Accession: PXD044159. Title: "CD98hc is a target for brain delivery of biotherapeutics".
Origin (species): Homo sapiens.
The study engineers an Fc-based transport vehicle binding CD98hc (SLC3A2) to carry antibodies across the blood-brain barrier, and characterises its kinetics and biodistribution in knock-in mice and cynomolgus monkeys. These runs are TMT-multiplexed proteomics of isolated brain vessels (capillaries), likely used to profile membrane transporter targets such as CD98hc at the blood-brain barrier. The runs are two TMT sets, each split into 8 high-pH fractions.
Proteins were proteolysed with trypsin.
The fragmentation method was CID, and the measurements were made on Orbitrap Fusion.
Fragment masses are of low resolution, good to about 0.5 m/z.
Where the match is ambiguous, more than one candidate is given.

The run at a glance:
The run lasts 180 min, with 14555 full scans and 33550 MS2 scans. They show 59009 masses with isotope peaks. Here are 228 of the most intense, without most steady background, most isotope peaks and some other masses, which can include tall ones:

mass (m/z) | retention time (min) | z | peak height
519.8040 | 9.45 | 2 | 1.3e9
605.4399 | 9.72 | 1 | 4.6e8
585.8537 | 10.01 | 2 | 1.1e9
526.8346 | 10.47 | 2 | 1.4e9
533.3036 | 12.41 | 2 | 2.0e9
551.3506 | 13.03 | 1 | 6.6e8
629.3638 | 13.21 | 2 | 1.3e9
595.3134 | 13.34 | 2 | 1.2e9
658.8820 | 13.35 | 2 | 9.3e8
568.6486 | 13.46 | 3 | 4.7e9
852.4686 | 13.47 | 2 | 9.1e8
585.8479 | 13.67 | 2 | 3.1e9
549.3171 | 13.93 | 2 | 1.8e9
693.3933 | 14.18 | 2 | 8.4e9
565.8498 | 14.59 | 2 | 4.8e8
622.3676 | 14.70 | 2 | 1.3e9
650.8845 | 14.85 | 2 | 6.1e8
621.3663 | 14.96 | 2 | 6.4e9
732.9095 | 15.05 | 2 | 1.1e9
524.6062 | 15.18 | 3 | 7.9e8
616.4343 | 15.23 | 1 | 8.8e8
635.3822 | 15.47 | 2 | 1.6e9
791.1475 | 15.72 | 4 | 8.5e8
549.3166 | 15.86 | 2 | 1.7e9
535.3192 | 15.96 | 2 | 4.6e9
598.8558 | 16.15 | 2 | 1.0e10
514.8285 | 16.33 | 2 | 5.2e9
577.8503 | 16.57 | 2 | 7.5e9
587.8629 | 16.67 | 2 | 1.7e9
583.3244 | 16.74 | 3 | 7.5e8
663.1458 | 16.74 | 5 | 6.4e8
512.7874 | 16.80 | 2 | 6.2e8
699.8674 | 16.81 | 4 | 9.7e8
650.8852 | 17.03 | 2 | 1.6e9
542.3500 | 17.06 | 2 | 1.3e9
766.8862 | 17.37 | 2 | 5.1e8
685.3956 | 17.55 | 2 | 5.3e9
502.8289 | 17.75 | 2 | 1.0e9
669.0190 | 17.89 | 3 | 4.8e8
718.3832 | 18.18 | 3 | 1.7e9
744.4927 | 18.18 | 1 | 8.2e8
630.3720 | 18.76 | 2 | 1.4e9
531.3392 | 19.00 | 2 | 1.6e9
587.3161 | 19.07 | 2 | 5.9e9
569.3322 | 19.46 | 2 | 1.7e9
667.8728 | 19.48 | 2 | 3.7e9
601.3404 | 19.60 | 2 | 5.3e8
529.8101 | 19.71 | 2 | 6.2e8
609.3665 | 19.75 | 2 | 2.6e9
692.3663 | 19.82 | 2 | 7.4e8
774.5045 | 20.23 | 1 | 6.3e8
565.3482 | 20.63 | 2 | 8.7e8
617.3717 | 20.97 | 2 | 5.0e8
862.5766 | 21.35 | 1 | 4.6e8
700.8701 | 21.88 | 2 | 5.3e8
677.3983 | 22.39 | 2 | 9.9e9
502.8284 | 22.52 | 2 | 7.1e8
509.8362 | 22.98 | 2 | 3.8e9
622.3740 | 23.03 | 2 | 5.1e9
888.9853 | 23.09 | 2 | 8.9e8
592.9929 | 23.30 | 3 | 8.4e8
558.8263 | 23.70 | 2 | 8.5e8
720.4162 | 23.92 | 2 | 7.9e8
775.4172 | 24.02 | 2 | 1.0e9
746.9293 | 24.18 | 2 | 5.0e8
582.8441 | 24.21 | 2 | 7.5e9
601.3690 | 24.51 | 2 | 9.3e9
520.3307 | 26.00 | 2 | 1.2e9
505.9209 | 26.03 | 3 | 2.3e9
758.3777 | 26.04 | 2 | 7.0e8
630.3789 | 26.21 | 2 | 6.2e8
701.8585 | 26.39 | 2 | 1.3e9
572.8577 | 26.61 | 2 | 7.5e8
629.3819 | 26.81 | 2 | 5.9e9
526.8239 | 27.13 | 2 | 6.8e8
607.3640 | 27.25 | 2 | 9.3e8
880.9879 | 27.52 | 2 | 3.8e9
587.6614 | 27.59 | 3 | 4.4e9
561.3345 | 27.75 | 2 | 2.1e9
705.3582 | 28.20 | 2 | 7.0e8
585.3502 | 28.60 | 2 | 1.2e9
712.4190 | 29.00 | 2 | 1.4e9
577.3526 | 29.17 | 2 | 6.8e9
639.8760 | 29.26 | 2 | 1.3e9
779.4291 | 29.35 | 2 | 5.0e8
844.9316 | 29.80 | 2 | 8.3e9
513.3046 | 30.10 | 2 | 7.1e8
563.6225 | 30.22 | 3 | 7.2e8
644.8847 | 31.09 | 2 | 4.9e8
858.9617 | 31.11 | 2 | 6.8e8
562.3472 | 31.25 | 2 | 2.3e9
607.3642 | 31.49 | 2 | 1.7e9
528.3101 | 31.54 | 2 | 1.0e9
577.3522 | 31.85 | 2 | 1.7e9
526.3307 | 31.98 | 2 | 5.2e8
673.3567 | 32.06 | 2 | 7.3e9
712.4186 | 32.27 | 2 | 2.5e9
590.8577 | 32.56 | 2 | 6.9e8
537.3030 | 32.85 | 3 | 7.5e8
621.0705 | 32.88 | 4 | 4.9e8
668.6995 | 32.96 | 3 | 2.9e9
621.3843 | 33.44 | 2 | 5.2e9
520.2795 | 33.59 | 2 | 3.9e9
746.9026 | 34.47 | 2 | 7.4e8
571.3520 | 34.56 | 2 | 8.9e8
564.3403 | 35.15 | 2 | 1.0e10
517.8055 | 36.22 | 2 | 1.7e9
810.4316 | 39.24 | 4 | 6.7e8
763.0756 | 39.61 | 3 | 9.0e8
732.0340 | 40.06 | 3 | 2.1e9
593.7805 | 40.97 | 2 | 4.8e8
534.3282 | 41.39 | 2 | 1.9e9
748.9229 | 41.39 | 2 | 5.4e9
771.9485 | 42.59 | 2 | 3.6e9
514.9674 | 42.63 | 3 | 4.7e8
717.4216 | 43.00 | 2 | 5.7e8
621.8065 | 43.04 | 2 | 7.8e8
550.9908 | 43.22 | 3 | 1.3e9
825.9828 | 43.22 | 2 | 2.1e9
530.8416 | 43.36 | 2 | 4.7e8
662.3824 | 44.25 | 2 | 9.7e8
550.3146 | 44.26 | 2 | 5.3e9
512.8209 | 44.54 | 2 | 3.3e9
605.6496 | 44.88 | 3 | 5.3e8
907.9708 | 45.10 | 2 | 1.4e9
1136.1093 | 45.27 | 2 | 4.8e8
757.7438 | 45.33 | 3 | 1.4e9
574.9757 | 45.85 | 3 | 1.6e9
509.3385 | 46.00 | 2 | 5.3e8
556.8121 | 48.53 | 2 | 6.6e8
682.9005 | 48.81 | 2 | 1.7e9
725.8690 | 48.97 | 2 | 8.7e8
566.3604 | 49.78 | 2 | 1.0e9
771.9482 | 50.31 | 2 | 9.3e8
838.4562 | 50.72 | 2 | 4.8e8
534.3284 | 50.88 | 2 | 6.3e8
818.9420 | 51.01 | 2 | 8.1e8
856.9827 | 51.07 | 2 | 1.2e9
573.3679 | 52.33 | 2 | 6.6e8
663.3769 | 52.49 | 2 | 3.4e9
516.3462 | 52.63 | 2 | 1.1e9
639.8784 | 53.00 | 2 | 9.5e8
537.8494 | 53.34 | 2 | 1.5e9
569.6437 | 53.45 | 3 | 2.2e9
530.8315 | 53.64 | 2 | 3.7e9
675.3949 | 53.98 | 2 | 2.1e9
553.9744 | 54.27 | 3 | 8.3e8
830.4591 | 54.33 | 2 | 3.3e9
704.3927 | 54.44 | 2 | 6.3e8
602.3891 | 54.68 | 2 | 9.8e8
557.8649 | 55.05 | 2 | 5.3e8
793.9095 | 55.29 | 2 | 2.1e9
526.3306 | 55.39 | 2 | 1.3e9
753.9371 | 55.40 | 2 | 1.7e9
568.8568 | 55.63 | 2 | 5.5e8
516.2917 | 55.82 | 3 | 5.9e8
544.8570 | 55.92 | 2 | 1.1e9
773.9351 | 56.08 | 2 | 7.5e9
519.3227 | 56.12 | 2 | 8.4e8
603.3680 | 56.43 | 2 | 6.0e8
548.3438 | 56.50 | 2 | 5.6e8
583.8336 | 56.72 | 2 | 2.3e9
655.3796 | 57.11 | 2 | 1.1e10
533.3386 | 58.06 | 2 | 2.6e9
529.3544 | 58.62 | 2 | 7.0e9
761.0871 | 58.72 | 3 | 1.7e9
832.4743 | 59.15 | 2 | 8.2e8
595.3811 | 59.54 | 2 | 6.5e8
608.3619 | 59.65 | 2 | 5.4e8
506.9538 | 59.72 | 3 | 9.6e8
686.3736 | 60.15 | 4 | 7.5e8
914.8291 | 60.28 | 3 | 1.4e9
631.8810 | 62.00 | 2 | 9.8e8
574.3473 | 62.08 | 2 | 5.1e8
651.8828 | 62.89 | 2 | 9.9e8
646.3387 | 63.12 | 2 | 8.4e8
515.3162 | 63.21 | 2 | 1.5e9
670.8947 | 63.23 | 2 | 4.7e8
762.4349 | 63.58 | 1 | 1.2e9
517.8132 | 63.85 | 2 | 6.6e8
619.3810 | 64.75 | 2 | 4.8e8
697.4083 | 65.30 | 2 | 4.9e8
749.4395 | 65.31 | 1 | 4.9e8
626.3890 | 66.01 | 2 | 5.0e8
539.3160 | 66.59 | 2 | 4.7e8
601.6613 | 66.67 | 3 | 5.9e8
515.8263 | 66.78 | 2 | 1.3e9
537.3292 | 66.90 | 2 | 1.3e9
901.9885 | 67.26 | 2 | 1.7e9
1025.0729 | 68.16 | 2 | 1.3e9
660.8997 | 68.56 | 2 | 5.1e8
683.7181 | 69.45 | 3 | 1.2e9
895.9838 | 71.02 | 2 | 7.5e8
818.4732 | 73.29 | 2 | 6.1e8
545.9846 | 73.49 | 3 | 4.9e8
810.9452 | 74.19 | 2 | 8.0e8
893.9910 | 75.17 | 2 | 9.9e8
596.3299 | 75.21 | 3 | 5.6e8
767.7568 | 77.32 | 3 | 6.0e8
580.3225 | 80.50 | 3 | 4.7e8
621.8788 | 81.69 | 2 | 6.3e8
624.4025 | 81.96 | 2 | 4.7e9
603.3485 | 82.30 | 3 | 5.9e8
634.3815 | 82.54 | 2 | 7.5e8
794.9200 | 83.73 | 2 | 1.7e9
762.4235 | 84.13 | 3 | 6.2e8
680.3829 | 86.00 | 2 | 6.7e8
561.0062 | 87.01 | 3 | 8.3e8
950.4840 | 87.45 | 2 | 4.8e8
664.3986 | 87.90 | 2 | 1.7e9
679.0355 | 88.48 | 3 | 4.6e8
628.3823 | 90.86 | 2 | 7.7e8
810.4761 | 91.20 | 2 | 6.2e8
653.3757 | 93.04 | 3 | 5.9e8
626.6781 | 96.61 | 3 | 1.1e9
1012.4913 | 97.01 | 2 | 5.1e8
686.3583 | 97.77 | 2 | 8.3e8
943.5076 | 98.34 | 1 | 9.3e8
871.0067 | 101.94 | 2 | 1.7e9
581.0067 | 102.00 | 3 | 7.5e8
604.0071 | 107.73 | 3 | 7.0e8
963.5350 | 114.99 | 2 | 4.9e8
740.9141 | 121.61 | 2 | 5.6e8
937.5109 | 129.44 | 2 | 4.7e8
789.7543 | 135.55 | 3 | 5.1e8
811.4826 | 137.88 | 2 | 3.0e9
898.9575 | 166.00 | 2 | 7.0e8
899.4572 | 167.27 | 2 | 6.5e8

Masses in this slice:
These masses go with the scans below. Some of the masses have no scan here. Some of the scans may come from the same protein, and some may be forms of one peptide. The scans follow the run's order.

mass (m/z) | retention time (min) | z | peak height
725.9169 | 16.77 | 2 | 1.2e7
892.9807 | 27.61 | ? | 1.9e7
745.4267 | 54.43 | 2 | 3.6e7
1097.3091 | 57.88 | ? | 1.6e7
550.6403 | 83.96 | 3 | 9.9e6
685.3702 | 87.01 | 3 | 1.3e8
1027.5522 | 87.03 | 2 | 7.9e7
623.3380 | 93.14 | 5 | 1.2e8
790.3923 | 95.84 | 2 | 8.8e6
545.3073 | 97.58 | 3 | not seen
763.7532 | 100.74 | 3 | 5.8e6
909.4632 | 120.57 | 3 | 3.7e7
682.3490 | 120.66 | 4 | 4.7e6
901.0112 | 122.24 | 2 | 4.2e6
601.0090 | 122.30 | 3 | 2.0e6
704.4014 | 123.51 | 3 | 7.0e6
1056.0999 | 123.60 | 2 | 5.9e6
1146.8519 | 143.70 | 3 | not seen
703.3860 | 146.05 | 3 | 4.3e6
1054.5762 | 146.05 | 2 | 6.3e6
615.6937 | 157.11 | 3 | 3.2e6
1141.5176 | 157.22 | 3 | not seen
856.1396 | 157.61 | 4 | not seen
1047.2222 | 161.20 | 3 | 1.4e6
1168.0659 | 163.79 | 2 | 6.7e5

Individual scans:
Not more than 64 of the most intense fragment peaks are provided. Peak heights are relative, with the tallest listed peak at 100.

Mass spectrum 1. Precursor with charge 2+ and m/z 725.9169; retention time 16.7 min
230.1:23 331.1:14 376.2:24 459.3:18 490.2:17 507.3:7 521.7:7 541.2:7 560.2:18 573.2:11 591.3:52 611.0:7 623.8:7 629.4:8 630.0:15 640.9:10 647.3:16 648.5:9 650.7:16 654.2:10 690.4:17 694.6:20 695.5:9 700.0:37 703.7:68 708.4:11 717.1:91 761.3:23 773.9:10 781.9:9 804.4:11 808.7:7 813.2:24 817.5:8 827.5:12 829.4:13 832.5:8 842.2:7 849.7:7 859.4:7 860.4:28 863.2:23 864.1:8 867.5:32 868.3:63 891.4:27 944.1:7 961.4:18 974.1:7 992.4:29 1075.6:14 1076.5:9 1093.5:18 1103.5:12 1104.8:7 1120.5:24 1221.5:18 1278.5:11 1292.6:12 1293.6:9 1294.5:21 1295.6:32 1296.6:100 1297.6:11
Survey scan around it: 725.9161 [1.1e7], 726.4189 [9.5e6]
Peptide matches:
- [+229.1629]-TQTSNVTNK[+229.1629] (confident, 99%)
Protein: RNA-binding Raly-like protein (RALYL, Q86SE5)
Ion assignments: 717.1 = precursor-H2O²⁺ | 591.3 = y3 | 992.4 = y7 | 860.4 = b6 | 891.4 = y6 | 376.2 = y1 | 1120.5 = y8 | 761.3 = b5 | 961.4 = b7 | 560.2 = b3 | 459.3 = b2 | 490.2 = y2 | 690.4 = y4 | 647.3 = b4 | 1075.6 = b8 | 331.1 = b1 | 1103.5 = y8-NH3 | 573.2 = y3-H2O | 804.4 = y5 | 1076.5 = b8 iso1 | 629.4 = b4-H2O

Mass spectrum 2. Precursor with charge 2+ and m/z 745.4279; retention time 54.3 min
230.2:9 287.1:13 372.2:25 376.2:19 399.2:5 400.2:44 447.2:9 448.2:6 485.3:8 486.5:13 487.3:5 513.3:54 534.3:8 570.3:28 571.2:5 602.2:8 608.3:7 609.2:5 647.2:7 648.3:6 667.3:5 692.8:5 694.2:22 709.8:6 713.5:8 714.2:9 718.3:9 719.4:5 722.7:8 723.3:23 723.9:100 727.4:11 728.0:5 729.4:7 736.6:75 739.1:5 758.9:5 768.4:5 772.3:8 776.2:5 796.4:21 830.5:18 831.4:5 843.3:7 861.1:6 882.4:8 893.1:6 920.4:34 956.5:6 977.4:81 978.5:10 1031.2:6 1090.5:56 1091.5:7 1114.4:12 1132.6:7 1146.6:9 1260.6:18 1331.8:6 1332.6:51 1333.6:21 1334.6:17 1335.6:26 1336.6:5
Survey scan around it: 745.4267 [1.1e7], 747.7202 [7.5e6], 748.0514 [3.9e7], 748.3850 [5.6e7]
Peptide matches:
- [+229.1629]-GILGPEC[+57.0215]GTK[+229.1629] (confident, 99%)
Protein: Protein-glutamine gamma-glutamyltransferase 2 (TGM2, P21980)
Ion assignments: 977.4 = y7 | 736.6 = precursor-H2O²⁺ | 1090.5 = y8 | 513.3 = b3 | 400.2 = b2 | 920.4 = y6 | 570.3 = b4 | 372.2 = a2 | 694.2 = y4 | 796.4 = b6 | 376.2 = y1 | 287.1 = b1 | 1114.4 = b9 | 978.5 = y7 iso1 | 602.2 = y9²⁺ | 485.3 = a3 | 534.3 = y3 | 1091.5 = y8 iso1 | 956.5 = b7 | 571.2 = b4 iso1 | 667.3 = b5 | 768.4 = a6

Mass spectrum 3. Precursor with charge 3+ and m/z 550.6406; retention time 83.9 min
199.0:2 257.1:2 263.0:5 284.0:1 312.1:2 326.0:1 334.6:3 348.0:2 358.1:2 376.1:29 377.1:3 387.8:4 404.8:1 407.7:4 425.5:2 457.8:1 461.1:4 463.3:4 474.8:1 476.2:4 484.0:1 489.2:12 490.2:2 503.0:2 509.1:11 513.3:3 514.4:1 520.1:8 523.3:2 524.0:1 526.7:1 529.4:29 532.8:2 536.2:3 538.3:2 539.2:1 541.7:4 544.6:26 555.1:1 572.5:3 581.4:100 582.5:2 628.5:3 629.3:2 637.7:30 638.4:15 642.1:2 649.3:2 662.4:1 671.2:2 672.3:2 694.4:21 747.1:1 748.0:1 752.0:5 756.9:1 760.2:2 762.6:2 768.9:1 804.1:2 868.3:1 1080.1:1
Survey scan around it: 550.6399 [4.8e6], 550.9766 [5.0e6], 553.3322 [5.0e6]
Peptide matches:
- M[+15.9949]DLLPLHMGLHK[+229.1629] (confident, 99%)
Protein: Protein-glutamine gamma-glutamyltransferase 2 (TGM2, P21980)
Ion assignments: 581.4 = y8²⁺ | 637.7 = b11²⁺ or y9²⁺ | 376.1 = b3 | 544.6 = precursor-H2O³⁺ | 694.4 = y10²⁺ | 489.2 = b4 | 263.0 = b2 | 752.0 = y11²⁺ | 407.7 = y5²⁺ | 476.2 = y6²⁺ | 463.3 = y10³⁺ | 513.3 = y2 | 377.1 = b3 iso1 | 532.8 = y7²⁺ | 490.2 = b4 iso1 | 257.1 = y2²⁺ | 514.4 = y2 iso1

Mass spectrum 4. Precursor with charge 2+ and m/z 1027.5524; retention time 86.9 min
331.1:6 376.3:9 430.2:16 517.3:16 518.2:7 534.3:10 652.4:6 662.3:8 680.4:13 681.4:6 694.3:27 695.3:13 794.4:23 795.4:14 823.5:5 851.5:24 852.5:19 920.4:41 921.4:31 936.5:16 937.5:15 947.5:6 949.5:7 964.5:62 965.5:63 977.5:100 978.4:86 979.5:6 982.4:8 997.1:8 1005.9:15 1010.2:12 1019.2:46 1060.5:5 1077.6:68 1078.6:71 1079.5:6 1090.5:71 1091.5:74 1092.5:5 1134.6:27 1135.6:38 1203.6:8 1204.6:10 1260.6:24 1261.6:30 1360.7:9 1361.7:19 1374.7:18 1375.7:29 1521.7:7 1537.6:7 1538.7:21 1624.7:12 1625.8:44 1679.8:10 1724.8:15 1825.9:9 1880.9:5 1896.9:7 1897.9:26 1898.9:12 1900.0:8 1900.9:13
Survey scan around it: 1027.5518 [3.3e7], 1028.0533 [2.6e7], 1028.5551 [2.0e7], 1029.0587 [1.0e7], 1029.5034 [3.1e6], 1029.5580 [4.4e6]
Compared with scan 2, this peptide measures about 564.25 Da heavier. Shared peaks include scan 2's y1, y3, y4, y6, y7 and y8. Moved by the same mass: scan 2's b1 to 851.5 (b6 here), b2 to 964.5 (b7 here), b3 to 1077.6 (b8 here), b4 to 1134.6 (b9 here), b6 to 1360.7 (b11 here).
Peptide matches:
- [+229.1629]-TVSYNGILGPEC[+57.0215]GTK[+229.1629] (confident, 99%)
Protein: Protein-glutamine gamma-glutamyltransferase 2 (TGM2, P21980)
Ion assignments: 977.5 = y7 | 1090.5 = y8 | 1077.6 = b8 | 964.5 = b7 | 920.4 = y6 | 1134.6 = b9 | 694.3 = y4 | 851.5 = b6 | 1260.6 = y10 | 794.4 = b5 | 1374.7 = y11 | 936.5 = a7 | 517.3 = b3 | 430.2 = b2 | 795.4 = b5 iso1 | 680.4 = b4 | 695.3 = y4 iso1 | 1624.7 = y13 | 534.3 = y3 | 1360.7 = b11 | 376.3 = y1 | 662.3 = b4-H2O | 1537.6 = y12 | 518.2 = b3 iso1 | 331.1 = b1 | 947.5 = b7-NH3 | 681.4 = b4 iso1 | 652.4 = a4 | 1060.5 = b8-NH3

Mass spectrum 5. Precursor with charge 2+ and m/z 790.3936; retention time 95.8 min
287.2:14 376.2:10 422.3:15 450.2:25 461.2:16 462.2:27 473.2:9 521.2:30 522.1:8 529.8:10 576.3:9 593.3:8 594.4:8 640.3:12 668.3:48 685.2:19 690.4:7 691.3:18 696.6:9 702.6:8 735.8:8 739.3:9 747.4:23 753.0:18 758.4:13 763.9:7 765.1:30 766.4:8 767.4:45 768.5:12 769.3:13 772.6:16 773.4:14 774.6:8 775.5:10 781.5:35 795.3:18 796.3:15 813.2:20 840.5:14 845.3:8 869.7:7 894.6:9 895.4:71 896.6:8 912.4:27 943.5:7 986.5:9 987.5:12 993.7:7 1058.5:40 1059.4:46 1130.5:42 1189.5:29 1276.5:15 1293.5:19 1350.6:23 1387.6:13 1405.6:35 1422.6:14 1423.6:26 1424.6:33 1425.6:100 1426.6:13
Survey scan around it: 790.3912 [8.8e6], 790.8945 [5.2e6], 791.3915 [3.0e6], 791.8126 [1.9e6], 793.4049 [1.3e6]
Peptide matches:
- [+229.1629]-GYAFVQYMSER (confident, 99%)
Protein: RNA-binding Raly-like protein (RALYL, Q86SE5)
Ion assignments: 895.4 = b6 | 668.3 = b4 | 1059.4 = y8 | 767.4 = b5 | 1130.5 = y9 | 1058.5 = b7 | 1405.6 = b10 | 781.5 = precursor-H2O²⁺ | 521.2 = b3 | 1189.5 = b8 | 912.4 = y7 | 450.2 = b2 | 813.2 = y6 | 1293.5 = y10 | 685.2 = y5 | 795.3 = y6-H2O | 1276.5 = b9 or y10-NH3 | 422.3 = a2 | 287.2 = b1 | 1387.6 = b10-H2O | 768.5 = b5 iso1 | 640.3 = a4 | 739.3 = a5 | 896.6 = b6 iso1

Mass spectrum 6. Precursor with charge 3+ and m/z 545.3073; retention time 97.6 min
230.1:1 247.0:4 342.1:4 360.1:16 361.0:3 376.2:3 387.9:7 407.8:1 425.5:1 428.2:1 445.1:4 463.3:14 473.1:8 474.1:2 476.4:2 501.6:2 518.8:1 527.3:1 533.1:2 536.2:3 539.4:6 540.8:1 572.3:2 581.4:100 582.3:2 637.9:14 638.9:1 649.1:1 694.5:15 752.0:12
Relative to scan 3, the neutral mass is about 16.00 Da lighter. Recurring here: that scan's y7²⁺, y8²⁺, y10²⁺, y10³⁺ and y11²⁺. Shifted by that mass: scan 3's b2 to 247.0, b3 to 360.1, b4 to 473.1.
Peptide matches:
- MDLLPLHMGLHK[+229.1629] (confident, 99%)
Protein: Protein-glutamine gamma-glutamyltransferase 2 (TGM2, P21980)
Ion assignments: 581.4 = y8²⁺ | 360.1 = b3 | 694.5 = y10²⁺ | 637.9 = y9²⁺ | 463.3 = y10³⁺ | 752.0 = y11²⁺ | 473.1 = b4 | 387.9 = y8³⁺ | 539.4 = precursor-H2O³⁺ | 445.1 = a4 | 247.0 = b2 | 376.2 = y1 | 361.0 = b3 iso1 | 533.1 = y7²⁺ | 474.1 = b4 iso1

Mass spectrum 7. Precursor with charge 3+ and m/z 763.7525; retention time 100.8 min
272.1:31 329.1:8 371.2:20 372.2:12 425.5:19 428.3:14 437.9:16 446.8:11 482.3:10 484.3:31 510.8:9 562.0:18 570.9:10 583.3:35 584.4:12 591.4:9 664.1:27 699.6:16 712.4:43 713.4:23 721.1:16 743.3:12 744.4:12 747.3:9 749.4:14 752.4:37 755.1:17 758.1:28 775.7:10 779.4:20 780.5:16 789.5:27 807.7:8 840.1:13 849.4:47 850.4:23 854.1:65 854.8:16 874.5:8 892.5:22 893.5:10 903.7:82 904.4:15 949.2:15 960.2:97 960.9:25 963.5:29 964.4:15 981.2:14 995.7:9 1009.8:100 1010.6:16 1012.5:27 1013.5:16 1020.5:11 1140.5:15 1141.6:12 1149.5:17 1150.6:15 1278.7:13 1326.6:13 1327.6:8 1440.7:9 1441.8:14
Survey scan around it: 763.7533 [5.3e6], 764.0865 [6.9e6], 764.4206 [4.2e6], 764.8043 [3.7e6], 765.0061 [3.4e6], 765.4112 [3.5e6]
Peptide matches:
- [+229.1629]-VVYSTLAGEQYHEVLVPR (confident, 99%)
Protein: Tenascin-R (TNR, Q92752)
Ion assignments: 1009.8 = b16²⁺ | 960.2 = b15²⁺ | 903.7 = b14²⁺ | 854.1 = b13²⁺ | 849.4 = y7 | 712.4 = y6 | 583.3 = y5 | 272.1 = y2 | 484.3 = y4 | 963.5 = b7 | 789.5 = b12²⁺ | 1012.5 = y8 | 664.1 = y11²⁺ | 850.4 = y7 iso1 | 713.4 = y6 iso1 | 892.5 = b6 | 371.2 = y3 | 779.4 = b5 | 1149.5 = b9 | 721.1 = b11²⁺ | 1013.5 = y8 iso1 | 699.6 = y12²⁺ | 1150.6 = b9 iso1 | 964.4 = b7 iso1 | 1140.5 = y9 | 428.3 = b2 | 981.2 = y17²⁺ | 1326.6 = y11 | 584.4 = y5 iso1 | 1141.6 = y9 iso1 | 1020.5 = b8 | 893.5 = b6 iso1 | 570.9 = y9²⁺ | 1440.7 = b11 | 591.4 = b3 | 1327.6 = y11 iso1 | 874.5 = b6-H2O | 329.1 = b1

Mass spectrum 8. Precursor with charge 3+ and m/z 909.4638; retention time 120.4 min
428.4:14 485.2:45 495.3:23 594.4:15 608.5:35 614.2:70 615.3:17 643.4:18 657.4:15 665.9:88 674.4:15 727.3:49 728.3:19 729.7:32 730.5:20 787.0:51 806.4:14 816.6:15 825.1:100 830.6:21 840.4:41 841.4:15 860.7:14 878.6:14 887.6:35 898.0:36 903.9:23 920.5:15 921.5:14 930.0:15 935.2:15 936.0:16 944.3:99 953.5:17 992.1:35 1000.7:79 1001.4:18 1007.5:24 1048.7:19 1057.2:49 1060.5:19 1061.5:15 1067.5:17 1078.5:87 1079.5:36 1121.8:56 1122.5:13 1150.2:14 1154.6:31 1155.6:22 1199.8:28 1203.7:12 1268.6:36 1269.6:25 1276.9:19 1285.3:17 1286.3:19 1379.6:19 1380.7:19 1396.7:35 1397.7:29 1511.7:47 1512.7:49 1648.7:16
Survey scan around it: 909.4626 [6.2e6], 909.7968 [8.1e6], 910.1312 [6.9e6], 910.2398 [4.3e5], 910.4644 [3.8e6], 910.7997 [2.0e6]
Peptide matches:
- [+229.1629]-VVTNYNSAHDQNSNLLIEYFR (confident, 99%)
Protein: Protein-glutamine gamma-glutamyltransferase 2 (TGM2, P21980)
Ion assignments: 825.1 = y13²⁺ | 944.3 = b15²⁺ | 665.9 = b10²⁺ | 1078.5 = b8 | 1000.7 = b16²⁺ | 614.2 = y4 | 1121.8 = b18²⁺ | 787.0 = b12²⁺ | 727.3 = y5 | 1057.2 = b17²⁺ | 1512.7 = y12 iso1 | 1511.7 = y12 | 485.2 = y3 | 840.4 = y6 | 1268.6 = y10 | 1079.5 = b8 iso1 | 1396.7 = y11 | 887.6 = b14²⁺ | 608.5 = b9²⁺ | 729.7 = b11²⁺ | 1154.6 = y9 | 1397.7 = y11 iso1 | 1199.8 = y20²⁺ | 1269.6 = y10 iso1 | 1007.5 = b7 | 903.9 = y15²⁺ | 1155.6 = y9 iso1 | 830.6 = b13²⁺ | 1060.5 = b8-H2O | 728.3 = y5 iso1 | 1276.9 = b20²⁺ | 643.4 = b4 | 1067.5 = y8 | 953.5 = y7 | 615.3 = y4 iso1 | 1648.7 = y13 | 841.4 = y6 iso1 | 920.5 = b6 | 806.4 = b5 | 860.7 = y14²⁺ | 878.6 = b14-H2O²⁺ | 428.4 = b2 | 1150.2 = y19²⁺

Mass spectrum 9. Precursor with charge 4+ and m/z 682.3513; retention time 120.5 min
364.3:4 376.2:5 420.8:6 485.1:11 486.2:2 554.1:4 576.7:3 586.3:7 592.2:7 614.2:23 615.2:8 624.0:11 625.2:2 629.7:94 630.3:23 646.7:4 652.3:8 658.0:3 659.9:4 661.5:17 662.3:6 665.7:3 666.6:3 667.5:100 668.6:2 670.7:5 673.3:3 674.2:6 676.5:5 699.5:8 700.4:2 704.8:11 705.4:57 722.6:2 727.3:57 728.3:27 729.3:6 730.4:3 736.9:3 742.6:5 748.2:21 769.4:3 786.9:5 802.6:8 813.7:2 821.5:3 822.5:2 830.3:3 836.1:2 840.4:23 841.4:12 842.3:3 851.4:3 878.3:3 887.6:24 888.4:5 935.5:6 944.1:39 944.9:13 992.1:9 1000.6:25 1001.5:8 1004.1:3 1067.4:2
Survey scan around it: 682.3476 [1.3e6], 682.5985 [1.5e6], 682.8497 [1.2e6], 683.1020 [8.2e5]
The same neutral mass as scan 8, at another charge and at about the same time. Recurring here: that scan's b14²⁺, b15²⁺, b16²⁺, y3, y4, y5, y6 and y8.
Peptide matches:
- [+229.1629]-VVTNYNSAHDQNSNLLIEYFR (fairly confident, 90%)
Protein: Protein-glutamine gamma-glutamyltransferase 2 (TGM2, P21980)
Ion assignments: 727.3 = y5 | 944.1 = b15²⁺ | 728.3 = y5 iso1 | 1000.6 = b16²⁺ | 887.6 = b14²⁺ | 614.2 = y4 | 840.4 = y6 | 841.4 = y6 iso1 | 485.1 = y3 | 615.2 = y4 iso1 | 786.9 = b12²⁺ | 830.3 = b13²⁺ | 486.2 = y3 iso1 | 1067.4 = y8 | 625.2 = b4-H2O

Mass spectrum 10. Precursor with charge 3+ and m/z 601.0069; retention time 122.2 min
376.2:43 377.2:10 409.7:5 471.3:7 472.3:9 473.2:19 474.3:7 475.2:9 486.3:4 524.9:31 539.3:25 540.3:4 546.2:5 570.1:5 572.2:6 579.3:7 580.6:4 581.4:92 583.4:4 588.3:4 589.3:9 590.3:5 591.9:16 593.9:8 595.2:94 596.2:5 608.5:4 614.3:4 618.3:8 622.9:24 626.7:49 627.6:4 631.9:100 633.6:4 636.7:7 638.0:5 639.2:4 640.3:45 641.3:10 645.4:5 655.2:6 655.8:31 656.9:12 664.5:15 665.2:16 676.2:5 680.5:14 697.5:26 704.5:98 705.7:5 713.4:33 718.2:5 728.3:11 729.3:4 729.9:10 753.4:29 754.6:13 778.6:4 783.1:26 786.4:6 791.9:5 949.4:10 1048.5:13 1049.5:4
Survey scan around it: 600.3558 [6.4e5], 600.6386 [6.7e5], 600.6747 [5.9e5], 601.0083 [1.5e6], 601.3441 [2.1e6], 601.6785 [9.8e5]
Peptide matches:
- [+229.1629]-AEIENYVLTYK[+229.1629] (confident, 99%)
Protein: Tenascin-R (TNR, Q92752)
Ion assignments: 631.9 = b9²⁺ | 704.5 = b10-H2O²⁺ | 595.2 = precursor-H2O³⁺ | 581.4 = b8²⁺ | 640.3 = y3 | 376.2 = y1 | 713.4 = b10²⁺ | 524.9 = b7²⁺ | 753.4 = y4 | 539.3 = y2 | 622.9 = b9-H2O²⁺ | 754.6 = y4 iso1 | 1048.5 = b7 | 377.2 = y1 iso1 | 641.3 = y3 iso1 | 949.4 = b6 | 475.2 = b6²⁺ | 786.4 = b5 | 1049.5 = b7 iso1 | 540.3 = y2 iso1

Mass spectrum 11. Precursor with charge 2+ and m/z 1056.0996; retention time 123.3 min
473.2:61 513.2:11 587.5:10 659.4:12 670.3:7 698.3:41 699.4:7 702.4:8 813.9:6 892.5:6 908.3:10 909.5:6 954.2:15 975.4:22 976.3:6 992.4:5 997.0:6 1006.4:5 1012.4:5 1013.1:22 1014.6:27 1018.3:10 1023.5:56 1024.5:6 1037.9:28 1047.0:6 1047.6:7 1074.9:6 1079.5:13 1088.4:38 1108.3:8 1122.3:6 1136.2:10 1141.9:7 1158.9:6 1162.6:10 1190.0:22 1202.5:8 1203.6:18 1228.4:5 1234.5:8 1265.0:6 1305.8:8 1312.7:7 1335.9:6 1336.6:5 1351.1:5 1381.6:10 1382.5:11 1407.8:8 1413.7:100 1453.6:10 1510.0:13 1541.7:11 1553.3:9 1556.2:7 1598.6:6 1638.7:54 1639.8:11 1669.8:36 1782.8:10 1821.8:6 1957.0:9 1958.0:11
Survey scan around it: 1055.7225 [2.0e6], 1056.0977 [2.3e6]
Peptide matches:
- [+229.1629]-VIAGQPLDINMAGEPK[+229.1629] (confident, 99%)
Protein: RNA-binding Raly-like protein (RALYL, Q86SE5)
Ion assignments: 1413.7 = y11 | 473.2 = y2 | 1023.5 = b8 | 1638.7 = b14 | 698.3 = b5 | 1088.4 = y8 | 1669.8 = y14 | 975.4 = y7 | 1203.6 = y9 | 659.4 = y4 | 1639.8 = b14 iso1 | 513.2 = b3 | 1382.5 = b11 iso1 | 1541.7 = y12 | 908.3 = b7 | 1782.8 = y15 | 1381.6 = b11 | 670.3 = a5 | 699.4 = b5 iso1 | 1598.6 = y13 | 976.3 = y7 iso1 | 909.5 = b7 iso1 | 1024.5 = b8 iso1 | 1047.0 = precursor-H2O²⁺ | 1006.4 = b8-NH3

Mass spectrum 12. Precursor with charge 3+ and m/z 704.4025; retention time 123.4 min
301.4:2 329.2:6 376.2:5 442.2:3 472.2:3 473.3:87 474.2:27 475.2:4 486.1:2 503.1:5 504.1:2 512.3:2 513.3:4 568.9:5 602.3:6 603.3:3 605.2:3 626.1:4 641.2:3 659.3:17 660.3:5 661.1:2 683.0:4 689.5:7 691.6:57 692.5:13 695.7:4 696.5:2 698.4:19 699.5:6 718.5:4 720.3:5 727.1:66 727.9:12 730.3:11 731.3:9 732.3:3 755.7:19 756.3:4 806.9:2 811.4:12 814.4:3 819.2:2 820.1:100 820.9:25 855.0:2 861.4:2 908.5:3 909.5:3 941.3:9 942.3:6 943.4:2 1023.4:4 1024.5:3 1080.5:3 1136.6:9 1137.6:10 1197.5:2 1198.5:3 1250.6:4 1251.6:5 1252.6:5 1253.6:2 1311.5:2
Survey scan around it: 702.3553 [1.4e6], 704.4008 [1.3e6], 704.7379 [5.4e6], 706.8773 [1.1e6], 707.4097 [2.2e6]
Same neutral mass as scan 11, at another charge and at about the same time. The peaks in common include scan 11's b3, b5, b7, b8, y2 and y4.
Peptide matches:
- [+229.1629]-VIAGQPLDINMAGEPK[+229.1629] (confident, 99%)
Protein: RNA-binding Raly-like protein (RALYL, Q86SE5)
Ion assignments: 820.1 = b14²⁺ | 473.3 = y2 | 727.1 = b12²⁺ | 691.6 = b11²⁺ | 474.2 = y2 iso1 | 698.4 = b5 | 755.7 = b13²⁺ | 659.3 = y4 | 730.3 = y5 | 1136.6 = b9 | 699.5 = b5 iso1 | 329.2 = b1 | 660.3 = y4 iso1 | 376.2 = y1 | 568.9 = b9²⁺ | 1250.6 = b10 | 1023.4 = b8 | 513.3 = b3 | 908.5 = b7 | 442.2 = b2 | 1024.5 = b8 iso1 | 512.3 = b8²⁺ | 861.4 = y6

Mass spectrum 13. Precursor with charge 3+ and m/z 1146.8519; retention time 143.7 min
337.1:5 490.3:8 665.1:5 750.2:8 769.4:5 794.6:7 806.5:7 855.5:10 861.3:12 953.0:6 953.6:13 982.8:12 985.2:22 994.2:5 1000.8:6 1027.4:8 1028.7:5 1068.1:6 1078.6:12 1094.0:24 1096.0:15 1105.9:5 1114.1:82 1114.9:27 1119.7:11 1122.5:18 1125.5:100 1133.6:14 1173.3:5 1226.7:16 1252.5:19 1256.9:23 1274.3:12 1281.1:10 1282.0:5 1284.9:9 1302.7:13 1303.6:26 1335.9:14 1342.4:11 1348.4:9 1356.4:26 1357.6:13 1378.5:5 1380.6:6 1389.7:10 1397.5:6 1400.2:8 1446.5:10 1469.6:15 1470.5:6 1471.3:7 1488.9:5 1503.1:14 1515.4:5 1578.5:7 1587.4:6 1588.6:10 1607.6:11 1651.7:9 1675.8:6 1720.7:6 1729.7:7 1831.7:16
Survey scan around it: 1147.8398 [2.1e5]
Peptide matches:
- [+229.1629]-VGQSMNM[+15.9949]GSDFDVFAHITNNTAEEYVC[+57.0215]R at M+1 (doubtful, 30%)
- [+229.1629]-VGQSM[+15.9949]NMGSDFDVFAHITNNTAEEYVC[+57.0215]R at M+1 (doubtful, 25%)
- [+229.1629]-VGQSM[+15.9949]NMGSDFDVFAHITNN[+0.9840]TAEEYVC[+57.0215]R (doubtful, 20%)
- [+229.1629]-VGQSM[+15.9949]NMGSDFDVFAHITN[+0.9840]NTAEEYVC[+57.0215]R (doubtful, 5%)
Protein: Protein-glutamine gamma-glutamyltransferase 2 (TGM2, P21980)
Ion assignments (best match): 1356.4 = y11 | 1094.0 = y18²⁺ | 1256.9 = b21²⁺ | 985.2 = b16²⁺ | 1252.5 = b10 | 1831.7 = b15 | 1469.6 = y12 | 1503.1 = b25²⁺ | 953.6 = y16-H2O²⁺ | 1357.6 = y11 iso1 | 855.5 = y6 | 1588.6 = y13-H2O | 1027.4 = y8 | 1470.5 = y12 iso1

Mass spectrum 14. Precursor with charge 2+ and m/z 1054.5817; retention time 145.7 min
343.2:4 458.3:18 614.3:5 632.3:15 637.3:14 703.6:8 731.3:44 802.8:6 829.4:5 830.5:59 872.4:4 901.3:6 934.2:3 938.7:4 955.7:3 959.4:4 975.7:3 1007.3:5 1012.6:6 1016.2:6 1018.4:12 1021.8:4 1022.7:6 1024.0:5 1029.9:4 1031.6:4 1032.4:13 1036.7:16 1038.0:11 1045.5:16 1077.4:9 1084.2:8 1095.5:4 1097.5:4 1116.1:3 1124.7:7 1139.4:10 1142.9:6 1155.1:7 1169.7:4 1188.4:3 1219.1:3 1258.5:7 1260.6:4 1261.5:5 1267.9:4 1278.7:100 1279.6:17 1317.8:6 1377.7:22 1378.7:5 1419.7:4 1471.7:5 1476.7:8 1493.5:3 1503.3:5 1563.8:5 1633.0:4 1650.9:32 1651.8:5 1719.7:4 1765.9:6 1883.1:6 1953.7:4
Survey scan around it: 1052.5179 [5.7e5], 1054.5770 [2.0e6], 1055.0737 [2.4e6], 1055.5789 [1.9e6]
Peptide matches:
- [+229.1629]-LDSSVVPNTVTEFTITR (fairly confident, 90%)
Protein: Tenascin-R (TNR, Q92752)
Ion assignments: 1278.7 = y11 | 830.5 = b6 | 731.3 = b5 | 1650.9 = y15 | 1377.7 = y12 | 458.3 = b2 | 1279.6 = y11 iso1 | 1045.5 = precursor-H2O²⁺ | 632.3 = b4 | 637.3 = y5 | 1476.7 = y13 | 1124.7 = b9-H2O | 1765.9 = y16 | 614.3 = b4-H2O | 1378.7 = y12 iso1 | 1563.8 = y14 | 1471.7 = b12 | 1651.8 = y15 iso1 | 343.2 = b1 | 1260.6 = y11-H2O

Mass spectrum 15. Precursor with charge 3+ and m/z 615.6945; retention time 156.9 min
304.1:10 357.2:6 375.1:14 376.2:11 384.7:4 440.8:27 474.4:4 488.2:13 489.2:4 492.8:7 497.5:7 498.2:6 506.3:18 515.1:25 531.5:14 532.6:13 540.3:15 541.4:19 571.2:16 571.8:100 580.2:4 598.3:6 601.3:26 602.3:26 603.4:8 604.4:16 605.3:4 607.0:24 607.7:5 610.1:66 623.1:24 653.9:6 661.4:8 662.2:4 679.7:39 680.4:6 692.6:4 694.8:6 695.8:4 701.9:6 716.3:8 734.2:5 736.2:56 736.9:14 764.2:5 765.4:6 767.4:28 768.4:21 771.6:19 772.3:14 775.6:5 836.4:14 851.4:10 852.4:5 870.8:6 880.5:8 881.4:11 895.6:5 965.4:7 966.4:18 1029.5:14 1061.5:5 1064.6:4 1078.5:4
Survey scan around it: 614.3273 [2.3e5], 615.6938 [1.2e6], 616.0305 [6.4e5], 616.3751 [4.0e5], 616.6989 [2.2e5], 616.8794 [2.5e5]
Peptide matches:
- [+229.1629]-LVEPVINSYLLAER (confident, 99%)
Protein: Protein-glutamine gamma-glutamyltransferase 2 (TGM2, P21980)
Ion assignments: 736.2 = b11²⁺ | 679.7 = b10²⁺ | 767.4 = b5 | 601.3 = y5 | 623.1 = b9²⁺ | 541.4 = b8²⁺ | 771.6 = b12²⁺ | 571.2 = b3 | 540.3 = y9²⁺ | 375.1 = y3 | 836.4 = b13²⁺ | 488.2 = y4 | 304.1 = y2 | 851.4 = y7 | 880.5 = b6 | 965.4 = y8 | 852.4 = y7 iso1 | 764.2 = y6 | 1061.5 = y9-NH3 | 489.2 = y4 iso1 | 1078.5 = y9 | 1064.6 = b8-NH3

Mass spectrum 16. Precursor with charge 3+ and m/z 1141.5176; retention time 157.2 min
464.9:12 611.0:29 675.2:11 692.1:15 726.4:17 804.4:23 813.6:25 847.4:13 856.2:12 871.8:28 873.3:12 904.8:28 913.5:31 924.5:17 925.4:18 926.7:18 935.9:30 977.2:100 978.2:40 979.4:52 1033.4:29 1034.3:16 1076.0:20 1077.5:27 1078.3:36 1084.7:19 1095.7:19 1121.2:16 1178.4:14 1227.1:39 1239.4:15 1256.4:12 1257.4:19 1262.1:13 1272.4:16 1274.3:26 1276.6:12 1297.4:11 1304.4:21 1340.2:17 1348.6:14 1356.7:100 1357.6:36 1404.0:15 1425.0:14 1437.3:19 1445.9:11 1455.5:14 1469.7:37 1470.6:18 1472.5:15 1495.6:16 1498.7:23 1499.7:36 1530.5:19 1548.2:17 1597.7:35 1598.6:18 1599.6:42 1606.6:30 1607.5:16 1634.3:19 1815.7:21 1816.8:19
Peptide matches:
- [+229.1629]-VGQSMNMGSDFDVFAHITNN[+0.9840]TAEEYVC[+57.0215]R (doubtful, 25%)
- [+229.1629]-VGQSMN[+0.9840]MGSDFDVFAHITNNTAEEYVC[+57.0215]R (doubtful, 25%)
- [+229.1629]-VGQSMNMGSDFDVFAHITN[+0.9840]NTAEEYVC[+57.0215]R (doubtful, 15%)
- [+229.1629]-VGQ[+0.9840]SMNMGSDFDVFAHITNNTAEEYVC[+57.0215]R (doubtful, 10%)
Positional isomers that this scan does not fully resolve.
Protein: Protein-glutamine gamma-glutamyltransferase 2 (TGM2, P21980), if the peptide is right
Ion assignments (best match): 977.2 = b16²⁺ or b7 | 1597.7 = b13 | 913.5 = y15²⁺ | 1033.4 = b17²⁺ | 804.4 = y13²⁺ | 1498.7 = b12 | 1815.7 = b15 | 1816.8 = b15 iso1 | 1598.6 = b13 iso1 | 1340.2 = b23-H2O²⁺ | 726.4 = y5 | 1495.6 = b25²⁺ | 1239.4 = y10-NH3 | 1455.5 = y25²⁺ | 1256.4 = y10 | 873.3 = b14²⁺

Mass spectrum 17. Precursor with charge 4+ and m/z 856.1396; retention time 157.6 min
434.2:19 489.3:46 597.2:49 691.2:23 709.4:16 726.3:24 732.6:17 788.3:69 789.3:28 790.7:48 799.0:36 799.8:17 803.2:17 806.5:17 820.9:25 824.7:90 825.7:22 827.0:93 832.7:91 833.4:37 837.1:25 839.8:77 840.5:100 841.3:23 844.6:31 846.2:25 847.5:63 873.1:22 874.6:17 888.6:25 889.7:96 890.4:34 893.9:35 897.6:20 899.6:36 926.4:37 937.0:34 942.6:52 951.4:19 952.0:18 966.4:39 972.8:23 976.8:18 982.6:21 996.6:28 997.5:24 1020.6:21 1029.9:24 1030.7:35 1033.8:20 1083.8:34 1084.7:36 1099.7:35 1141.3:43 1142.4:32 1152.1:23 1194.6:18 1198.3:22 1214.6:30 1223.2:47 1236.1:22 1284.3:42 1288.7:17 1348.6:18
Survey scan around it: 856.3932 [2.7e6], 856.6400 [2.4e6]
Peptide matches:
- [+229.1629]-VGQSMNMGSDFDVFAHITNNTAEEYVC[+57.0215]R (confident, 99%)
Protein: Protein-glutamine gamma-glutamyltransferase 2 (TGM2, P21980)
Ion assignments: 839.8 = y14²⁺ | 597.2 = y4 | 1223.2 = y21²⁺ | 1141.3 = b19²⁺ or y9 | 1284.3 = b22²⁺ | 926.4 = y7 | 1083.8 = b18²⁺ | 846.2 = b6 | 726.3 = y5 | 1198.3 = b20²⁺ | 873.1 = b14²⁺ | 1033.8 = b17²⁺ | 897.6 = y23³⁺ | 434.2 = y3 | 976.8 = b16²⁺ | 1348.6 = b23²⁺ | 1194.6 = y20²⁺ | 1288.7 = y22²⁺

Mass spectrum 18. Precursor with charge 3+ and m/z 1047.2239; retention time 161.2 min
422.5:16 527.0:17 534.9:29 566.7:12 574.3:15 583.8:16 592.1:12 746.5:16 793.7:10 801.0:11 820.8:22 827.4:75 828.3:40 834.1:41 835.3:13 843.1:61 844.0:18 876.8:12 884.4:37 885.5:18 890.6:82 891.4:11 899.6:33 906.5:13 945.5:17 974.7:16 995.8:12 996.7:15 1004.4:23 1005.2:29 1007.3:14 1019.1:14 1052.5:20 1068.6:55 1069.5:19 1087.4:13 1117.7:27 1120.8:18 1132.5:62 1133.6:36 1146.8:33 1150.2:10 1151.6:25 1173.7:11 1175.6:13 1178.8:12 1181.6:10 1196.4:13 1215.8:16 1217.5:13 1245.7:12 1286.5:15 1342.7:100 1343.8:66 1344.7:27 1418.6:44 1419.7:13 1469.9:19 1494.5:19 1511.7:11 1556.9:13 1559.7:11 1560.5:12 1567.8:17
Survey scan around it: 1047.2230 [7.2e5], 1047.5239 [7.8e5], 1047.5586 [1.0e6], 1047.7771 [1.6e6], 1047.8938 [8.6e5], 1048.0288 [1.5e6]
Peptide matches:
- [+229.1629]-EGLAESEPMIC[+57.0215]HTLPLPEGFQVVK[+229.1629] (fairly confident, 90%)
Protein: Transcriptional repressor CTCF (CTCF, P49711)
Ion assignments: 1342.7 = y10 | 890.6 = b14-H2O²⁺ | 1343.8 = y10 iso1 | 1132.5 = y8 | 843.1 = b13²⁺ | 834.1 = b13-H2O²⁺ | 1133.6 = y8 iso1 | 899.6 = b14²⁺ | 1117.7 = b18²⁺ | 1004.4 = b16²⁺ | 945.5 = b7 | 1286.5 = b10 | 574.3 = y3 | 906.5 = y6 | 1556.9 = y12 | 1245.7 = y9 | 995.8 = b16-H2O²⁺ | 1173.7 = b9

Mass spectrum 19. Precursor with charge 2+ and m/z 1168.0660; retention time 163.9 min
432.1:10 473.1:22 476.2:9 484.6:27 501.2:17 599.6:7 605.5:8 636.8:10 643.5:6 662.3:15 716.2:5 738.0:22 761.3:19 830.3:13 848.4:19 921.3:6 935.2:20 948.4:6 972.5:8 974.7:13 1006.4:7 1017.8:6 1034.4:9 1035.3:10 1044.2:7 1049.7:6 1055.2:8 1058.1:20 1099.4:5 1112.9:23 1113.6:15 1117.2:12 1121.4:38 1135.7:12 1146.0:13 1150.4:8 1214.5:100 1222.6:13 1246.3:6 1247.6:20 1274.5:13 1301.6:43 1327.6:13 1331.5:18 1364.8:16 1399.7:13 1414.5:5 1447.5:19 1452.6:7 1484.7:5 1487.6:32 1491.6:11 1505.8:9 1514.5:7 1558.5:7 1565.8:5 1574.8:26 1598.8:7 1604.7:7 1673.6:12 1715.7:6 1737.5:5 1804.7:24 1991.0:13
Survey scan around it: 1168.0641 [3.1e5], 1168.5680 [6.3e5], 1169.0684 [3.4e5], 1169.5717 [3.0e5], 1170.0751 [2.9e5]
Peptide matches:
- [+229.1629]-DSVMVSWSPPVASFDYYR (confident, 99%)
Protein: Tenascin-R (TNR, Q92752)
Ion assignments: 1214.5 = y10 | 1301.6 = y11 | 1121.4 = b8 | 1487.6 = y12 | 1574.8 = y13 | 1804.7 = y15 | 761.3 = b5 | 848.4 = b6 | 501.2 = y3 | 662.3 = b4 | 830.3 = b6-H2O | 1991.0 = y17 | 432.1 = b2 | 1034.4 = b7 | 1006.4 = a7 | 921.3 = y7 | 1099.4 = y9-H2O

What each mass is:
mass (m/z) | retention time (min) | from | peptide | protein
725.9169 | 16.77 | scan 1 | [+229.1629]-TQTSNVTNK[+229.1629] | RALYL
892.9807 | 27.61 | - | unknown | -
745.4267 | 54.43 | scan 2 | [+229.1629]-GILGPEC[+57.0215]GTK[+229.1629] | TGM2
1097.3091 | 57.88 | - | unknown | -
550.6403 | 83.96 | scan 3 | M[+15.9949]DLLPLHMGLHK[+229.1629] | TGM2
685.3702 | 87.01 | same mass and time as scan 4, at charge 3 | [+229.1629]-TVSYNGILGPEC[+57.0215]GTK[+229.1629] | TGM2
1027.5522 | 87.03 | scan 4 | [+229.1629]-TVSYNGILGPEC[+57.0215]GTK[+229.1629] | TGM2
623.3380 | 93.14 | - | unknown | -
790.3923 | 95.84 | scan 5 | [+229.1629]-GYAFVQYMSER | RALYL
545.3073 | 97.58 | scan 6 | MDLLPLHMGLHK[+229.1629] | TGM2
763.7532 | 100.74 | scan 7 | [+229.1629]-VVYSTLAGEQYHEVLVPR | TNR
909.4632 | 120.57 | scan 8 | [+229.1629]-VVTNYNSAHDQNSNLLIEYFR | TGM2
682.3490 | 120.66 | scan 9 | [+229.1629]-VVTNYNSAHDQNSNLLIEYFR | TGM2
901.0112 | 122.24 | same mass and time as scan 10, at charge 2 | [+229.1629]-AEIENYVLTYK[+229.1629] | TNR
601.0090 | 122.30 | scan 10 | [+229.1629]-AEIENYVLTYK[+229.1629] | TNR
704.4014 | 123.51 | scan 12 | [+229.1629]-VIAGQPLDINMAGEPK[+229.1629] | RALYL
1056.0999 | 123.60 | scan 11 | [+229.1629]-VIAGQPLDINMAGEPK[+229.1629] | RALYL
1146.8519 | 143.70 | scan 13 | [+229.1629]-VGQSMNM[+15.9949]GSDFDVFAHITNNTAEEYVC[+57.0215]R at M+1 (modification uncertain) | TGM2
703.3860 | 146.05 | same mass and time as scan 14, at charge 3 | [+229.1629]-LDSSVVPNTVTEFTITR | TNR
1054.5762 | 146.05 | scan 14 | [+229.1629]-LDSSVVPNTVTEFTITR | TNR
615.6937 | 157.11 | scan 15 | [+229.1629]-LVEPVINSYLLAER | TGM2
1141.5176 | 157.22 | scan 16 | [+229.1629]-VGQSMNMGSDFDVFAHITNN[+0.9840]TAEEYVC[+57.0215]R (only a guess) | TGM2, if the peptide is right
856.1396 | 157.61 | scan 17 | [+229.1629]-VGQSMNMGSDFDVFAHITNNTAEEYVC[+57.0215]R | TGM2
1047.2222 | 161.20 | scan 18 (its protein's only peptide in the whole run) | [+229.1629]-EGLAESEPMIC[+57.0215]HTLPLPEGFQVVK[+229.1629] | CTCF (rests on one peptide)
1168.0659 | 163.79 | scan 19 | [+229.1629]-DSVMVSWSPPVASFDYYR | TNR

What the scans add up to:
- Scans 1, 5, 11 and 12: 3 peptides of RNA-binding Raly-like protein (RALYL, Q86SE5). These scans cover residues 5-13, 56-66 and 79-94 of its 291 residues.
- Scans 2, 3, 4, 6, 8, 9, 13, 15 and 17: 6 peptides of Protein-glutamine gamma-glutamyltransferase 2 (TGM2, P21980). These scans cover residues 297-317, 479-506, 513-527, 567-580 and 652-663 of its 687 residues. Scan 16 may belong here too.
- Scans 7, 10, 14 and 19: 4 peptides of Tenascin-R (TNR, Q92752). These scans cover residues 626-643, 878-895, 906-922 and 1066-1076 of its 1358 residues.